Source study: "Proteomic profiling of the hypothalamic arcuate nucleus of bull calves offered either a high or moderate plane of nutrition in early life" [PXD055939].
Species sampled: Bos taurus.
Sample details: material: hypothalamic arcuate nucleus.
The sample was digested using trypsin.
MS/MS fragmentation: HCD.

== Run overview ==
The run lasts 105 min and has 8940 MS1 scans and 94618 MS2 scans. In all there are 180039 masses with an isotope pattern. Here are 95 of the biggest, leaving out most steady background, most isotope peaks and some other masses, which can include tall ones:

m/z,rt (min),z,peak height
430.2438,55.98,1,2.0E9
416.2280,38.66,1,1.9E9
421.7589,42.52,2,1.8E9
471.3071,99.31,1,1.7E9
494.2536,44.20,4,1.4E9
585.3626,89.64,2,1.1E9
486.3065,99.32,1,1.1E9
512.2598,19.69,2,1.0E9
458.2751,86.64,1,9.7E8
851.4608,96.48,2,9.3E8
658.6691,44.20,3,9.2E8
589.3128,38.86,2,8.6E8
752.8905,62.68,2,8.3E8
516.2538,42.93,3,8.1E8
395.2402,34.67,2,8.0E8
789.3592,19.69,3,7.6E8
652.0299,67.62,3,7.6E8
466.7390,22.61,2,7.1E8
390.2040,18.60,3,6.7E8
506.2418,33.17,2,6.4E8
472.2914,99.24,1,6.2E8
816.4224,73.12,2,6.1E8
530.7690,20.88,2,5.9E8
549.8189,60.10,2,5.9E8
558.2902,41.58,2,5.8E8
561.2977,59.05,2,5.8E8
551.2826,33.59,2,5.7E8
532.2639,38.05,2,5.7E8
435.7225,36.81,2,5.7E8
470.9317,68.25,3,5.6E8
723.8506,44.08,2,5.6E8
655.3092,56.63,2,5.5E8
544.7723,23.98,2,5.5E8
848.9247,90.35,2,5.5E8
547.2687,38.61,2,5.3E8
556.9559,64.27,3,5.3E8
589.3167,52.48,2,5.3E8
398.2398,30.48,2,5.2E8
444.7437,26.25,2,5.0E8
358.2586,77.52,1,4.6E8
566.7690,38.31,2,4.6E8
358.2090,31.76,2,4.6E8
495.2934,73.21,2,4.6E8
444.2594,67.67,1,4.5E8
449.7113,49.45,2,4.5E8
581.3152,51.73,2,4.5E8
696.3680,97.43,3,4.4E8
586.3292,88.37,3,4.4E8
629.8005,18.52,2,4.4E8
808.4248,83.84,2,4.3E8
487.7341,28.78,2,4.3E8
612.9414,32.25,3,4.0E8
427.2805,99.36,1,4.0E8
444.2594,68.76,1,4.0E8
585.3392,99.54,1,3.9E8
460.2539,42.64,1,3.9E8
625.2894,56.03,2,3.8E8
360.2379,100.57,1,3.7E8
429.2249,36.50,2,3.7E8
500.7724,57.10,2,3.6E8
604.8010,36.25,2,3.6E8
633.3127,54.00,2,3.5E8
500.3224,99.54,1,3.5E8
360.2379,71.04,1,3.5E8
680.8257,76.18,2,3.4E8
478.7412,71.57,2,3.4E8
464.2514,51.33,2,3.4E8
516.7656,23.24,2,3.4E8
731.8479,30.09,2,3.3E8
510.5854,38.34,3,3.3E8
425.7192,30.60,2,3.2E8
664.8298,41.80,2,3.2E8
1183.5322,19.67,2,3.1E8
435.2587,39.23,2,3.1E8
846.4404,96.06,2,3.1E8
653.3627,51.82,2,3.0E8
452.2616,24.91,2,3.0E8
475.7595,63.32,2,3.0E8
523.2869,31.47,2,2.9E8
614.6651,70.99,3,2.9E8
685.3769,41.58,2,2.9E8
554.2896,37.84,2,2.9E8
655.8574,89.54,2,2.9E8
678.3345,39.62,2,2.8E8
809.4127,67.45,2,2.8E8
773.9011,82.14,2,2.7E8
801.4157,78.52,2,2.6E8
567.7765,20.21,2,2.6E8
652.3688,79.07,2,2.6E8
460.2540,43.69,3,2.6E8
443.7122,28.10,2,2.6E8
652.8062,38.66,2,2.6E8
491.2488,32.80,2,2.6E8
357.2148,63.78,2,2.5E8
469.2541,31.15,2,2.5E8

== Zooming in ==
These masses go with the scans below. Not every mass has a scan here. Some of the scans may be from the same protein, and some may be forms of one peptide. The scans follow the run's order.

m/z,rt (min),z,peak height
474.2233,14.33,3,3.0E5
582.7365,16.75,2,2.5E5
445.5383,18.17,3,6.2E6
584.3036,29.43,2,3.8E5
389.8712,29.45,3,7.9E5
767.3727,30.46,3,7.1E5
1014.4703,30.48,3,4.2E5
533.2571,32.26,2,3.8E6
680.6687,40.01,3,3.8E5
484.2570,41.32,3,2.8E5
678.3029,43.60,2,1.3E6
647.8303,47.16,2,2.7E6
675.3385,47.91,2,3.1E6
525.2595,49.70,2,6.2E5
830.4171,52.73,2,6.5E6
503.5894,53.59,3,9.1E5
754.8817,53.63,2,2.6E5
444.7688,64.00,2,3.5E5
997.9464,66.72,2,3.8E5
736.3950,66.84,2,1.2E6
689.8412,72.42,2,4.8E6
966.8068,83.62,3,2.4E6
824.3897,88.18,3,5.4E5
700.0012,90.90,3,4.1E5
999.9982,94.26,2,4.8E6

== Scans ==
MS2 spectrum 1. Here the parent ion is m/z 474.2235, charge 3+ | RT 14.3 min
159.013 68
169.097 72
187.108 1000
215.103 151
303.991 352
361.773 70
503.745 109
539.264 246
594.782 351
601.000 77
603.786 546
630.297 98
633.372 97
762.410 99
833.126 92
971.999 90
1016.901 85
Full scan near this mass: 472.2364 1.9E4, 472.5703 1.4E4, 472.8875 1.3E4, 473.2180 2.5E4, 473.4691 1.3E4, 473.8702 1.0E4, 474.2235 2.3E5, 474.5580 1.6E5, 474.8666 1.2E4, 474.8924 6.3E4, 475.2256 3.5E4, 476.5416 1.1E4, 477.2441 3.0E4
Fragment assignments: a2 = 187.108, y10(2+) = 603.786, y10-H2O(2+) = 594.782, y9(2+) = 539.264, b2 = 215.103, y8(2+) = 503.745, y6 = 762.410, y5 = 633.372
Shortlist:
#1 DVEADEEDSRKK 0.90
Protein: Eukaryotic translation initiation factor 2 subunit 2 (EIF2S2, Q5E9D0)

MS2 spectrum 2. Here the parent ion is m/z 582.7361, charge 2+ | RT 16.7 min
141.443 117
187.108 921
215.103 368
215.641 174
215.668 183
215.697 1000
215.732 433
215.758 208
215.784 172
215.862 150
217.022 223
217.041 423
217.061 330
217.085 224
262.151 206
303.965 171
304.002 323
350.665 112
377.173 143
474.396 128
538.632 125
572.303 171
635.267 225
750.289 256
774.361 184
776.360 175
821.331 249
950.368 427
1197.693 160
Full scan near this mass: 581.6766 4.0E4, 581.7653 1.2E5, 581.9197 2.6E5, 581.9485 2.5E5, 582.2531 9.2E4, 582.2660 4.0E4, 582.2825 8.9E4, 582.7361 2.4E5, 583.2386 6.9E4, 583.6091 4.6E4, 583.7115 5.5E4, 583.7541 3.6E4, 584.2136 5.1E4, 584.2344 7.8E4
Fragment assignments: a2 = 187.108, y8 = 950.368, b2 = 215.103, y6 = 750.289, y7 = 821.331, y5 = 635.267, y2 = 262.151, y3 = 377.173
Shortlist:
#1 DVEADEEDSR 0.99
Protein: Eukaryotic translation initiation factor 2 subunit 2 (EIF2S2, Q5E9D0)

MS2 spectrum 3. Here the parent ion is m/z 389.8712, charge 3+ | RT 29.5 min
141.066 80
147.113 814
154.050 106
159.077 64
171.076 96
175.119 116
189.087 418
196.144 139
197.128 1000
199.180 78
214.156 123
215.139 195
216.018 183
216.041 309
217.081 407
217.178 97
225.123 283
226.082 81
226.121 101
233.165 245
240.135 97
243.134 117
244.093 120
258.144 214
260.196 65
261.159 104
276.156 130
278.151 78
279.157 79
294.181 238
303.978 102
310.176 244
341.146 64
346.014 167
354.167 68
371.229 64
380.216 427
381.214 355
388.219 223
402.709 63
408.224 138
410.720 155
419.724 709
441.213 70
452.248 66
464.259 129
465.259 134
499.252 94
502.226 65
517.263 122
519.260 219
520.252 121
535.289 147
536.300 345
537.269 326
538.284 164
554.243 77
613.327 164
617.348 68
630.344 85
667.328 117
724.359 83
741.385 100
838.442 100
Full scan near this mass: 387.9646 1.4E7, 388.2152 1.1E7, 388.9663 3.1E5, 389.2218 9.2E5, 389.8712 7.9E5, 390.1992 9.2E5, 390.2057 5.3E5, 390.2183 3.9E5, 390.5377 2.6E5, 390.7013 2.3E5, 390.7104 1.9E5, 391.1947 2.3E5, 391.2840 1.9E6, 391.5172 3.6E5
Fragment assignments: y1 = 147.113, y7(2+) = 419.724, a2 = 189.087, b2 = 217.081, b5-H2O = 537.269, y5 = 613.327, y7-H2O(2+) = 410.720, y6 = 741.385, y7 = 838.442, y6-NH3 = 724.359, int. PQD = 341.146
Shortlist:
#1 SELPQDLHTK 0.99
Protein: a variant or close relative of PPP2R5D protein (PPP2R5D, Q08D98)

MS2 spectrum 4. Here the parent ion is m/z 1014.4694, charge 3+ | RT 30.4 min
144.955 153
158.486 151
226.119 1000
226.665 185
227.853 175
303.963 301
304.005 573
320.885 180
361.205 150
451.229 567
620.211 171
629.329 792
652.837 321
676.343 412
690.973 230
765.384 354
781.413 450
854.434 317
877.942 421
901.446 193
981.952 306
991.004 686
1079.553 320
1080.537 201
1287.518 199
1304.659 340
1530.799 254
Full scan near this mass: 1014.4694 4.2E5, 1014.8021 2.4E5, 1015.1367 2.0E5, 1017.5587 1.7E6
Fragment assignments: y6 = 629.329, int. QPQP = 451.229, y16(2+) = 877.942, int. PQPQPQ = 676.343, y14(2+) = 765.384, y12 = 1304.659, y12(2+) = 652.837, y10 = 1079.553, y8 = 854.434
Shortlist:
#1 DGGGESTEEAQPQPQPQPQPQPQPPSSNK with an M+1 precursor 0.60
#2 another sequence or form 0.40
Protein: PPP2R5D protein (PPP2R5D, Q08D98), if the peptide is right

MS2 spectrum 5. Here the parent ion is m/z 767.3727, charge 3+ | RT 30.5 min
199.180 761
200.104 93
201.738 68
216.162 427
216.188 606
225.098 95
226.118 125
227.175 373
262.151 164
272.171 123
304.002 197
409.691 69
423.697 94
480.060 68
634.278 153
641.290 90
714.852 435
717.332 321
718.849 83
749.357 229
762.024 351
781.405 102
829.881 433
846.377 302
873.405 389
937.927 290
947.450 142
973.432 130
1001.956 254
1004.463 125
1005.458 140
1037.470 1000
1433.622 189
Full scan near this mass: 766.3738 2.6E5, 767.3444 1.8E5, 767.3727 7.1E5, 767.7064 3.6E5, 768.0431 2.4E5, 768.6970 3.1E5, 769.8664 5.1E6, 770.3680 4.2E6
Fragment assignments: y21(2+) = 1037.470, a2 = 199.180, y16(2+) = 829.881, y17(2+) = 873.405, b2 = 227.175, y14(2+) = 717.332, y18(2+) = 937.927, y20(2+) = 1001.956, y14 = 1433.622, y8 = 947.450, y19(2+) = 973.432, int. PQ = 226.118, int. AGA = 200.104
Shortlist:
#1 LIAGAESPQPASGSSPSEEDRSK 0.90
Protein: Protein kinase C epsilon type (PRKCE, F1MDC9)

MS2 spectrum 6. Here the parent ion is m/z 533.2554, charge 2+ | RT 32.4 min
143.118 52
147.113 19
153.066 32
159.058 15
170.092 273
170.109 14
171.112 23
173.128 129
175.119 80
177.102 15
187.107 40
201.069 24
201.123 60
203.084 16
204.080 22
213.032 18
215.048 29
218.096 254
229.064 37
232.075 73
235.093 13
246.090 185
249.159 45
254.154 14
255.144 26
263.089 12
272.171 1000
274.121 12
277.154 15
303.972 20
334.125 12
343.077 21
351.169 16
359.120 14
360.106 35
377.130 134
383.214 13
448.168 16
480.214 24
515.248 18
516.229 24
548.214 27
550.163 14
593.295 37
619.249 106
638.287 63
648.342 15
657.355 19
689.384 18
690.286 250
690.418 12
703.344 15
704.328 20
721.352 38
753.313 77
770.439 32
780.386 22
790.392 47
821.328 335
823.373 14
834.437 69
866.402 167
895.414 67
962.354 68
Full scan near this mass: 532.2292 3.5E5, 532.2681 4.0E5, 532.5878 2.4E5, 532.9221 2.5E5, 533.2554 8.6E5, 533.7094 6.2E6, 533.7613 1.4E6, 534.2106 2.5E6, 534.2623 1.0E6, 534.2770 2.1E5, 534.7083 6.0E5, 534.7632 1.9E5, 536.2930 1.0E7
Fragment assignments: b2 = 232.075, y7 = 834.437, y2-NH3 = 187.107, y6 = 721.352, y5 = 593.295, y7-CH4SO = 770.439, y4 = 480.214, a2 = 204.080, y6-NH3 = 704.328, y1 = 147.113, y6-CH4SO = 657.355, y3 = 351.169, y6-H2O = 703.344
Shortlist:
#1 AC[Carbamidomethyl]LQIEM[Oxidation]GK 0.90
Protein: Lamin-B2 (LMNB2, F1MJI7)

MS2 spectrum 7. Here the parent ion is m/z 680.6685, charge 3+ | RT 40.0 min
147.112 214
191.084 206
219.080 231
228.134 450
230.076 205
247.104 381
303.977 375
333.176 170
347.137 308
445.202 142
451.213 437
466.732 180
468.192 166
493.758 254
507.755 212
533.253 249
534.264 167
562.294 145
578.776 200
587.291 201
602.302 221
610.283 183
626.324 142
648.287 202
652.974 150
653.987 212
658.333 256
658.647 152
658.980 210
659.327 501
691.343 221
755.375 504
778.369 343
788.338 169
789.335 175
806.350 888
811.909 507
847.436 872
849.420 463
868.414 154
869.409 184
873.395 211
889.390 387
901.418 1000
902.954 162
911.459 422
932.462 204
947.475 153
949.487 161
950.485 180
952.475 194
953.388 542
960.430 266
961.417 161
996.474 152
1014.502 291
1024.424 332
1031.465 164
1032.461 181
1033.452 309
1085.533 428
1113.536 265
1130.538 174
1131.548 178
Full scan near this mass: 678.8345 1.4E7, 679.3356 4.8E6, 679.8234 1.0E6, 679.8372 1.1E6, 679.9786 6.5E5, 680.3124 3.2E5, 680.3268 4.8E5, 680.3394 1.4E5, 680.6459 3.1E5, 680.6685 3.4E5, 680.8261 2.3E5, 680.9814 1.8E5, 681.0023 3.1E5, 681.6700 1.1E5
Fragment assignments: y14(2+) = 847.436, y13(2+) = 811.909, y12(2+) = 755.375, y15(2+) = 911.459, b3 = 347.137, b2 = 219.080, a2 = 191.084, b7 = 789.335, y15-NH3(2+) = 902.954, y10(2+) = 626.324
Shortlist:
#1 M[Oxidation]AQALEELRAQHDEQVR 0.90
Protein: Lamin-B2 (LMNB2, F1MJI7)

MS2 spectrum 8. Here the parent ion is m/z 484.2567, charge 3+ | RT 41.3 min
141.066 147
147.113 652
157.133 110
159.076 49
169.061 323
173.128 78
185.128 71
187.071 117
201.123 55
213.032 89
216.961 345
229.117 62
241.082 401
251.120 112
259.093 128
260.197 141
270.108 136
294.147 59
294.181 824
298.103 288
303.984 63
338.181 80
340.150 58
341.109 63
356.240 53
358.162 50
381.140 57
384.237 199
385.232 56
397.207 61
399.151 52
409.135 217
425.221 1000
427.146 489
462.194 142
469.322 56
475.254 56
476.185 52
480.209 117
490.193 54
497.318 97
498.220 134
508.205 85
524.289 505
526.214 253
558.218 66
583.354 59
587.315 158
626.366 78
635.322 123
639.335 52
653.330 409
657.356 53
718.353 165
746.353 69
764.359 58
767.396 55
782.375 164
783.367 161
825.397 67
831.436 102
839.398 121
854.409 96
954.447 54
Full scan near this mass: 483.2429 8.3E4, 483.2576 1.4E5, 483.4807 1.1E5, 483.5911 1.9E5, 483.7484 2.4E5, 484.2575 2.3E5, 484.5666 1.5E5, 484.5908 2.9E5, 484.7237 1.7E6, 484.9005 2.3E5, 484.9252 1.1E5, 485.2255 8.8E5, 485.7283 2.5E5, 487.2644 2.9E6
Fragment assignments: y1 = 147.113, b3 = 384.237, b4 = 497.318, b5 = 626.366, y7 = 825.397, y3 = 397.207, a4 = 469.322, y8 = 954.447, a3 = 356.240, y5 = 639.335
Shortlist:
#1 RQVLEGEEISYK 0.90
Protein: Lamin-B2 (LMNB2, F1MJI7)

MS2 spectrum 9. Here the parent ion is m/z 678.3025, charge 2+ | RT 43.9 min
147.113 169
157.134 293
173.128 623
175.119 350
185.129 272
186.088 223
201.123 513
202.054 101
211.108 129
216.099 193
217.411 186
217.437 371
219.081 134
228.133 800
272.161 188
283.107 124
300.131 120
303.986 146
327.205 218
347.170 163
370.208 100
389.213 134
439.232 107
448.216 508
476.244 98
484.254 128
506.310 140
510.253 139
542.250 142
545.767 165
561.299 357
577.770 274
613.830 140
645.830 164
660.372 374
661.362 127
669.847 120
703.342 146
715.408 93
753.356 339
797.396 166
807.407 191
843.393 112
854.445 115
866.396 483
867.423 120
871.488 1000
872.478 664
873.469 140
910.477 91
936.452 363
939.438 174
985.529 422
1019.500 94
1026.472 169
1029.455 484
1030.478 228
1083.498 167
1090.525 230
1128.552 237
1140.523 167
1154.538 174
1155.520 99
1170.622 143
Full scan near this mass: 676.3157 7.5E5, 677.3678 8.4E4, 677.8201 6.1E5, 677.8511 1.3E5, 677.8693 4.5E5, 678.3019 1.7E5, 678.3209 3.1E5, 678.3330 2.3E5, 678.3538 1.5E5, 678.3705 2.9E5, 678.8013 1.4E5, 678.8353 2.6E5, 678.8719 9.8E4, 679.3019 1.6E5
Fragment assignments: y1 = 175.119, y7 = 753.356, b2 = 216.099, y8 = 939.438, y9 = 1026.472, y10 = 1140.523
Shortlist:
#1 SQNSWGTGESFR 0.90
Protein: Lamin-B2 (LMNB2, F1MJI7)

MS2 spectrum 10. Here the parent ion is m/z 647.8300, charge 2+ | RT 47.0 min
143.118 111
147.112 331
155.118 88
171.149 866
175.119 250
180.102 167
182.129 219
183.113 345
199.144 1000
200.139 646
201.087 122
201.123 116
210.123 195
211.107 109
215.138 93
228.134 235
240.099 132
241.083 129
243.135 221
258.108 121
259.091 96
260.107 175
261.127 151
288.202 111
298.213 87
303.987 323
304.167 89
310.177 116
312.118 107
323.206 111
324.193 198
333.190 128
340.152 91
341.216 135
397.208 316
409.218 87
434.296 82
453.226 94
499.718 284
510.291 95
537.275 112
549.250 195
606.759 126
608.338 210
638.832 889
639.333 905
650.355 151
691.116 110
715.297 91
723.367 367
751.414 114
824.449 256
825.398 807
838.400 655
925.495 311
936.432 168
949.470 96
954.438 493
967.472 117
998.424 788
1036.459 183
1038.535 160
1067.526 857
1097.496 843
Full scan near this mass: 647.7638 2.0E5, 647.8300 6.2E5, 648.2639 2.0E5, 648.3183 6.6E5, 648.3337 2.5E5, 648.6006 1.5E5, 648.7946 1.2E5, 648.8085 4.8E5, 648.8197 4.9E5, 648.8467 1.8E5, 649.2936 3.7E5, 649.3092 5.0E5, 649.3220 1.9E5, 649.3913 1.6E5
Relative to scan 8, this peptide measures about 156.10 Da lighter. Recurring here: scan 8's y1, y3, y5, y7 and y8. Moved by the same mass: scan 8's b3 to 228.134 (b2 here), b4 to 341.216 (b3 here).
Fragment assignments: y5 = 639.333, y9 = 1067.526, y7 = 825.398, a2 = 200.139, y8 = 954.438, y1 = 147.112, y3 = 397.208, b2 = 228.134, b3-NH3 = 324.193, b2-H2O = 210.123, y8-H2O = 936.432, b3 = 341.216, b9-H2O = 967.472, y2 = 310.177, b3-H2O = 323.206, b2-NH3 = 211.107, y4 = 510.291
Shortlist:
#1 QVLEGEEISYK 0.99
Protein: Lamin-B2 (LMNB2, F1MJI7)

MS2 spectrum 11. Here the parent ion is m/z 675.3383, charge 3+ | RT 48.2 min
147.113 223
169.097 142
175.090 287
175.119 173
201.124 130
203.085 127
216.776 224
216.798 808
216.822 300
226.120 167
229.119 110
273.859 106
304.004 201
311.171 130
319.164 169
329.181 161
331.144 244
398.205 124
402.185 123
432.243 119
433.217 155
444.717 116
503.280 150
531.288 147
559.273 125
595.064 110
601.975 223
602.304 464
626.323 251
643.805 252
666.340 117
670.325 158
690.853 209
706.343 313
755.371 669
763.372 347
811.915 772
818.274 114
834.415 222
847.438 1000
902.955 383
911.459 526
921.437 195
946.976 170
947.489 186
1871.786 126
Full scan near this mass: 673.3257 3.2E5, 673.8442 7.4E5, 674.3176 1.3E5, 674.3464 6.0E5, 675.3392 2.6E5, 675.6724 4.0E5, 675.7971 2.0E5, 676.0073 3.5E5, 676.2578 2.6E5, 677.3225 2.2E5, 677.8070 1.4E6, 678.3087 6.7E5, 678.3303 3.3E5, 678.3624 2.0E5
Relative to scan 7, this peptide measures about 15.99 Da lighter. The peaks in common include scan 7's y10(2+), y12(2+), y13(2+), y14(2+) and y15(2+). Moved by the same mass: scan 7's b2 to 203.085, b3 to 331.144.
Fragment assignments: y14(2+) = 847.438, y13(2+) = 811.915, y12(2+) = 755.371, y15(2+) = 911.459, y15-NH3(2+) = 902.955, a2 = 175.090, y10(2+) = 626.323, b3 = 331.144, y11(2+) = 690.853, y1 = 175.119, y16(2+) = 946.976, y4 = 531.288, b2 = 203.085, b4 = 402.185
Shortlist:
#1 MAQALEELRAQHDEQVR 0.99
Protein: Lamin-B2 (LMNB2, F1MJI7)

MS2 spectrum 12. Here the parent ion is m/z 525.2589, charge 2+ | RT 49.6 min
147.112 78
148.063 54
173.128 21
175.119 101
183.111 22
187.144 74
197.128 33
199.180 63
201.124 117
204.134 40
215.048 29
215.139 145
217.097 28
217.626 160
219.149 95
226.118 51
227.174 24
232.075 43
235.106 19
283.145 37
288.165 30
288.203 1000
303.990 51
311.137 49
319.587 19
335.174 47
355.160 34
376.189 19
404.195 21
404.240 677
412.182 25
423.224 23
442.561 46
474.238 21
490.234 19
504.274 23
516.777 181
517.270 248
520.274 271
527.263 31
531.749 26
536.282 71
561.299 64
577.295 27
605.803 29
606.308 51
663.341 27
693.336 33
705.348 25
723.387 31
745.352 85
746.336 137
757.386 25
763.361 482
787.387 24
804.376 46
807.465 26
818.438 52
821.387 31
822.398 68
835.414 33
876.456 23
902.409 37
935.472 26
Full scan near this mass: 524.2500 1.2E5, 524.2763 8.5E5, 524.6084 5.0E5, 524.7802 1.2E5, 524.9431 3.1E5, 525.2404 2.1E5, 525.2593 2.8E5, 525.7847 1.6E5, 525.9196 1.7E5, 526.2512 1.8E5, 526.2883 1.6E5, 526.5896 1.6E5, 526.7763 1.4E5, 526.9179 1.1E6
Relative to scan 6, the neutral mass is about 15.99 Da lighter. The peaks in common include scan 6's b2 and y1. Moved by the same mass: that scan's y3 to 335.174, y5 to 577.295, y6 to 705.348, y7 to 818.438.
Fragment assignments: y1 = 147.112, y7 = 818.438, y3 = 335.174, b2 = 232.075, y2 = 204.134, y5 = 577.295, y6 = 705.348
Shortlist:
#1 AC[Carbamidomethyl]LQIEMGK 0.90
Protein: Lamin-B2 (LMNB2, F1MJI7)

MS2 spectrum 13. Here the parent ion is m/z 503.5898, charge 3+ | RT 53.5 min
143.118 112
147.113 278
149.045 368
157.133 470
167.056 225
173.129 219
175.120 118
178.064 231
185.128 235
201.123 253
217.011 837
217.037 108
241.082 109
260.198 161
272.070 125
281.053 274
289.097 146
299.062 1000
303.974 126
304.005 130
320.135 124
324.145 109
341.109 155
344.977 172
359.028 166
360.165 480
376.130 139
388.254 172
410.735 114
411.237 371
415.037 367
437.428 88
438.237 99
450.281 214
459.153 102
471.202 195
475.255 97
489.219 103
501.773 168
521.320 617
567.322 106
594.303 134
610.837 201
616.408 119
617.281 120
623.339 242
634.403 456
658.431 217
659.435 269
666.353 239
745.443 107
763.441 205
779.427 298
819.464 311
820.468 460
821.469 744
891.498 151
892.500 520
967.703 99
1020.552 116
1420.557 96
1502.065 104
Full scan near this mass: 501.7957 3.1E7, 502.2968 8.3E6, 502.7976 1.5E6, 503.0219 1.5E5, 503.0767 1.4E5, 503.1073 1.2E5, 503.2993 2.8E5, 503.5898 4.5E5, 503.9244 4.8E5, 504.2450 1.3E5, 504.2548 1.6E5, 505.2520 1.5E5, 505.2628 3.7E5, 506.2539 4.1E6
Fragment assignments: y4 = 521.320, y7 = 892.500, y5 = 634.403, y1 = 147.113, y11-NH3(2+) = 666.353, y3 = 450.281, y6 = 763.441, y10(2+) = 610.837, b4-H2O = 471.202, y8-H2O(2+) = 501.773, b2 = 289.097, b3 = 376.130, b2-NH3 = 272.070, b5 = 617.281, y8 = 1020.552, y6-H2O = 745.443, y9(2+) = 567.322, b4 = 489.219, y7-NH3(2+) = 438.237
Shortlist:
#1 C[Carbamidomethyl]QSLQEELAFRK 0.99
Protein: Lamin-B2 (LMNB2, F1MJI7)

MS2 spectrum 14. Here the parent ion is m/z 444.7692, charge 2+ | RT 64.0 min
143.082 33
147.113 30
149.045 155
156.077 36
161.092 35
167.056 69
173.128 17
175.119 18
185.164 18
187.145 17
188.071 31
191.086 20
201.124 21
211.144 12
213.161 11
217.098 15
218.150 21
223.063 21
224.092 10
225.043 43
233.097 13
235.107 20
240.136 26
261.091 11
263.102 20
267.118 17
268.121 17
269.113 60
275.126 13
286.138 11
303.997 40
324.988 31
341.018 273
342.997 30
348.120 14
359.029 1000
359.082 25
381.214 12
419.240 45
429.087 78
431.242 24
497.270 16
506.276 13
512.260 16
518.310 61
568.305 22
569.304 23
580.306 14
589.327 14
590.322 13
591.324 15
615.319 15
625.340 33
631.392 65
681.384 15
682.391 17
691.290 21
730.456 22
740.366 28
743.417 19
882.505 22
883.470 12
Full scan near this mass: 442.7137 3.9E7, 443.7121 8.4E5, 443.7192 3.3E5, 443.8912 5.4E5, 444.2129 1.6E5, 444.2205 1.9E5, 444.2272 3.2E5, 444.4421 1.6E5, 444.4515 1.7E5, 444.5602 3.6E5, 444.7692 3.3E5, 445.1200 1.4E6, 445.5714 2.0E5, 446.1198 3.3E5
Fragment assignments: y5 = 631.392, y4 = 518.310, y3 = 419.240, b3-H2O = 240.136, y6 = 730.456, y1 = 175.119
Shortlist:
#1 GTVIVPFR 0.90
Protein: Sodium/calcium exchanger 1 (SLC8A3, E1BM32)

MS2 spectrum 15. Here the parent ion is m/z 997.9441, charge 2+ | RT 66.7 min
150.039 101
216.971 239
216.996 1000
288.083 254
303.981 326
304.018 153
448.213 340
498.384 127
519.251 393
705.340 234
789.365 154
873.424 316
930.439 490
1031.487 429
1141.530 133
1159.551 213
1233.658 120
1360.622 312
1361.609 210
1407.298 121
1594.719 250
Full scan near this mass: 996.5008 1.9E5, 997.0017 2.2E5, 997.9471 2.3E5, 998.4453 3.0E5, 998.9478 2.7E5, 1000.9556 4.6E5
Fragment assignments: y9 = 930.439, y10 = 1031.487, y5 = 519.251, y4 = 448.213, y8 = 873.424, y13 = 1360.622, b3 = 288.083, y15 = 1594.719, y6 = 705.340, y11 = 1159.551, y11-H2O = 1141.530
Shortlist:
#1 DDGISFSNQTGPAWAGSER 0.99
Protein: Eukaryotic translation initiation factor 2 subunit 2 (EIF2S2, Q5E9D0)

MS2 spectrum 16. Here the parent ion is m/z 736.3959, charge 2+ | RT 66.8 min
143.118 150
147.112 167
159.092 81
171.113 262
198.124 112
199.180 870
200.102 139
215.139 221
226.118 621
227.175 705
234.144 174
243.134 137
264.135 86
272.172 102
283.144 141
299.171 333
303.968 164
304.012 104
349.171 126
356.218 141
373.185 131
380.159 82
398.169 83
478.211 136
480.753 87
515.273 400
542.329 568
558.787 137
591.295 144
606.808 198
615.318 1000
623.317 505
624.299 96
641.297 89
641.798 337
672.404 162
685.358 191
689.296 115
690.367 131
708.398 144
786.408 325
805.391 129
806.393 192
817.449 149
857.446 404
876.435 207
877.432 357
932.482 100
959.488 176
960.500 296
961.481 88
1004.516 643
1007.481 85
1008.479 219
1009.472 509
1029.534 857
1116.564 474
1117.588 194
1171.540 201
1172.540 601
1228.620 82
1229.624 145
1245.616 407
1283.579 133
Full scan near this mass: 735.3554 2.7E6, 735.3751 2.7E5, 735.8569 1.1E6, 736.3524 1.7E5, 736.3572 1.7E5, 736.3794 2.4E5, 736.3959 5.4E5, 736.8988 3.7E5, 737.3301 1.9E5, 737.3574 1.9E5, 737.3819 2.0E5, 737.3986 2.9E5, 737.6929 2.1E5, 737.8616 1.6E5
Fragment assignments: a2 = 199.180, y9 = 1029.534, b2 = 227.175, y5 = 542.329, y10 = 1116.564, y11 = 1245.616, y9(2+) = 515.273, y1 = 147.112, y7 = 817.449, b3 = 356.218, y10(2+) = 558.787, int. FQP = 373.185, y8 = 932.482
Shortlist:
#1 LLESPDFQPNIAK 0.99
Protein: a variant or close relative of PPP2R5D protein (PPP2R5D, Q08D98)
Another precursor seems to contribute: VAQYMADVLEDSK [z=2] - b2 = 171.113, y2 = 234.144, b3 = 299.171, y3 = 349.171, y4 = 478.211, y5 = 591.295, y6 = 690.367, y7 = 805.391, y8 = 876.435

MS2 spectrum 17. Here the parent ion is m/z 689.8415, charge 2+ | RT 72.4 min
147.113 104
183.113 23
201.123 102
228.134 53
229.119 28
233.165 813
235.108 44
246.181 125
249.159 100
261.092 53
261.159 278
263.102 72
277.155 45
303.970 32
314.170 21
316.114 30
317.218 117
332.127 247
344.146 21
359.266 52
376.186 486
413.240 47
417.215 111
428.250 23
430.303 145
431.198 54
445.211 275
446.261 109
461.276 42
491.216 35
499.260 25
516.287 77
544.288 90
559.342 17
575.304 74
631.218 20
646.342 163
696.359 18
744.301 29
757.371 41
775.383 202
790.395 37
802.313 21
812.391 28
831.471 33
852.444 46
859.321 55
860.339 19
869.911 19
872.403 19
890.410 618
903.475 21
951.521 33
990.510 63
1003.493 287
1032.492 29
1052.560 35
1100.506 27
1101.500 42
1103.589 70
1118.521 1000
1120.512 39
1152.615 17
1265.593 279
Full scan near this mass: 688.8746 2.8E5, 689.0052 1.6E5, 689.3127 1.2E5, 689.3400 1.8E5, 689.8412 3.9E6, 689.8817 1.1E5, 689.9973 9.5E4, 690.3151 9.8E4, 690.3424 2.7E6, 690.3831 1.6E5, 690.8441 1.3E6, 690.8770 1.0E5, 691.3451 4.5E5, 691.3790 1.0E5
Fragment assignments: y10 = 1118.521, a2 = 233.165, y8 = 890.410, b3 = 376.186, y9 = 1003.493, y11 = 1265.593, b2 = 261.159, y7 = 775.383, y6 = 646.342, y3 = 317.218, y4 = 446.261, y1 = 147.113, int. DI-CO = 201.123, y5 = 575.304, int. FD = 263.102, int. FD-CO = 235.108, y10-NH3 = 1101.500, y7-H2O = 757.371, int. FDID = 491.216, int. DEA = 316.114, int. DI = 229.119, y10-H2O = 1100.506, y4-H2O = 428.250, int. DID = 344.146, y8-H2O = 872.403
Shortlist:
#1 IFDIDEAEEGIK 0.99
Protein: Eukaryotic translation initiation factor 2 subunit 2 (EIF2S2, Q5E9D0)

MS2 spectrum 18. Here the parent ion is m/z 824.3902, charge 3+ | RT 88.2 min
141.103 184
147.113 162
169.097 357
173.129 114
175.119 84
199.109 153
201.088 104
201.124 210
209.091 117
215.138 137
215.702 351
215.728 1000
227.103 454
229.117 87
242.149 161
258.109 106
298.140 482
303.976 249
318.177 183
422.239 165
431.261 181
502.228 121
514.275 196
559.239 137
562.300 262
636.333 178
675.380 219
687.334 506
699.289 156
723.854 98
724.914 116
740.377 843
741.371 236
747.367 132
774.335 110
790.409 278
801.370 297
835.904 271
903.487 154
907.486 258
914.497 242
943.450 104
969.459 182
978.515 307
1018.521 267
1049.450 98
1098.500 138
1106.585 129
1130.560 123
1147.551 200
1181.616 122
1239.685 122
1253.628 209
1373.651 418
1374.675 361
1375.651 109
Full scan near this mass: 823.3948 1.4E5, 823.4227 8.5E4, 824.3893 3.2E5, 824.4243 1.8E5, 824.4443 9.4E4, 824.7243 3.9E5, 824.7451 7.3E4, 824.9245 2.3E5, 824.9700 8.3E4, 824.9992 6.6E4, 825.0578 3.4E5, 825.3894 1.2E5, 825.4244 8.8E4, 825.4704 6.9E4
Fragment assignments: y12(2+) = 687.334, int. EPA = 298.140, y12 = 1373.651, b7 = 801.370, y7 = 790.409, y15(2+) = 835.904, y9 = 1018.521, y5 = 562.300, y6 = 675.380, y10 = 1147.551, y3 = 318.177, b9 = 969.459, y4 = 431.261, y1 = 147.113, y8 = 903.487, b10 = 1098.500, a2 = 215.138, y10-NH3 = 1130.560
Shortlist:
#1 IESDVQEPAEPEEDLDIMLGNK 0.99
Protein: Eukaryotic translation initiation factor 2 subunit 2 (EIF2S2, Q5E9D0)

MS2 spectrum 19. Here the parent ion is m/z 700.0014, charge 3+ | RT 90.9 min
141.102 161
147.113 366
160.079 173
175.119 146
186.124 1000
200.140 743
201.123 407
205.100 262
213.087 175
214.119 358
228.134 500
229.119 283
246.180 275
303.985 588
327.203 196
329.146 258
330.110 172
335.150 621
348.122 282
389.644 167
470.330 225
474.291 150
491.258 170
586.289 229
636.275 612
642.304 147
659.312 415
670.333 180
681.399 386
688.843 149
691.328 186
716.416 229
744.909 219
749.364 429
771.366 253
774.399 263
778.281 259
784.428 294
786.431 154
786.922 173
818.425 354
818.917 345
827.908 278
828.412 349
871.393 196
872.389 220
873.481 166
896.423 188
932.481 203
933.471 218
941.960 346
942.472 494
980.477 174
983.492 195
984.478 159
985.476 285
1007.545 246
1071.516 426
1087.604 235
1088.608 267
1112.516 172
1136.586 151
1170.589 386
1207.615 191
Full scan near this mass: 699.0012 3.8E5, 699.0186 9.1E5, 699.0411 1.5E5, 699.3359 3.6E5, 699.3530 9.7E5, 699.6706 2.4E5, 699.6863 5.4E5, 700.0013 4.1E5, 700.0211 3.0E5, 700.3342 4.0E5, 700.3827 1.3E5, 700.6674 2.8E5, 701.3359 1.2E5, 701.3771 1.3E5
Fragment assignments: y1 = 147.113, y2 = 246.180, b6 = 778.281, y8 = 1007.545, y6 = 716.416, y10 = 1207.615, b3-CH4SO = 330.110, y9 = 1136.586, y4 = 474.291
Shortlist:
#1 DMM[Oxidation]QQQLAEYQELLDVK 0.55
#2 DM[Oxidation]MQQQLAEYQELLDVK 0.35
The site of the modification is ambiguous.
Protein: Lamin-B2 (LMNB2, F1MJI7)

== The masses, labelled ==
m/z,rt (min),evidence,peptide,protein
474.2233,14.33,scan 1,DVEADEEDSRKK,EIF2S2
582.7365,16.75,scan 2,DVEADEEDSR,EIF2S2
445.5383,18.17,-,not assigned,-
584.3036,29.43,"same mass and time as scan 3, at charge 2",SELPQDLHTK,a variant or close relative of PPP2R5D
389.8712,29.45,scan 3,SELPQDLHTK,a variant or close relative of PPP2R5D
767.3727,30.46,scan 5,LIAGAESPQPASGSSPSEEDRSK,PRKCE
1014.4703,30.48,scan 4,DGGGESTEEAQPQPQPQPQPQPQPPSSNK with an M+1 precursor (uncertain),"PPP2R5D, if the peptide is right"
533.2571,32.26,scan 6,AC[Carbamidomethyl]LQIEM[Oxidation]GK,LMNB2
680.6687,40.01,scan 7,M[Oxidation]AQALEELRAQHDEQVR,LMNB2
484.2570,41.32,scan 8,RQVLEGEEISYK,LMNB2
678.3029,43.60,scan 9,SQNSWGTGESFR,LMNB2
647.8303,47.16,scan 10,QVLEGEEISYK,LMNB2
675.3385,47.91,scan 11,MAQALEELRAQHDEQVR,LMNB2
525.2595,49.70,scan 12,AC[Carbamidomethyl]LQIEMGK,LMNB2
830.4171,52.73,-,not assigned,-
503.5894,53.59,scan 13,C[Carbamidomethyl]QSLQEELAFRK,LMNB2
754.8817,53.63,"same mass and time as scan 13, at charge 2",C[Carbamidomethyl]QSLQEELAFRK,LMNB2
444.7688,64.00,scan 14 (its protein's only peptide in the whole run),GTVIVPFR,SLC8A3 (rests on one peptide)
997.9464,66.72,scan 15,DDGISFSNQTGPAWAGSER,EIF2S2
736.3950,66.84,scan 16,LLESPDFQPNIAK,a variant or close relative of PPP2R5D
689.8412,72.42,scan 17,IFDIDEAEEGIK,EIF2S2
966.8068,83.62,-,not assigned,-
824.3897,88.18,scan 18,IESDVQEPAEPEEDLDIMLGNK,EIF2S2
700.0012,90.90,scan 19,DMM[Oxidation]QQQLAEYQELLDVK (site uncertain),LMNB2
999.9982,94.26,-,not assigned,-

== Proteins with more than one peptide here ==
- Scans 1, 2, 15, 17 and 18: 5 peptides of Eukaryotic translation initiation factor 2 subunit 2 (EIF2S2, Q5E9D0). These scans cover residues 53-64, 88-99, 103-124 and 154-172 of its 333 residues.
- Scans 3 and 16: 2 peptides of PPP2R5D protein (PPP2R5D, Q08D98) or of its close relatives. Scan 4 may belong here too.
- Scans 6, 7, 8, 9, 10, 11, 12, 13 and 19: 7 peptides of Lamin-B2 (LMNB2, F1MJI7). These scans cover residues 119-127, 216-227, 260-276, 369-385, 512-523 and 557-568 of its 628 residues.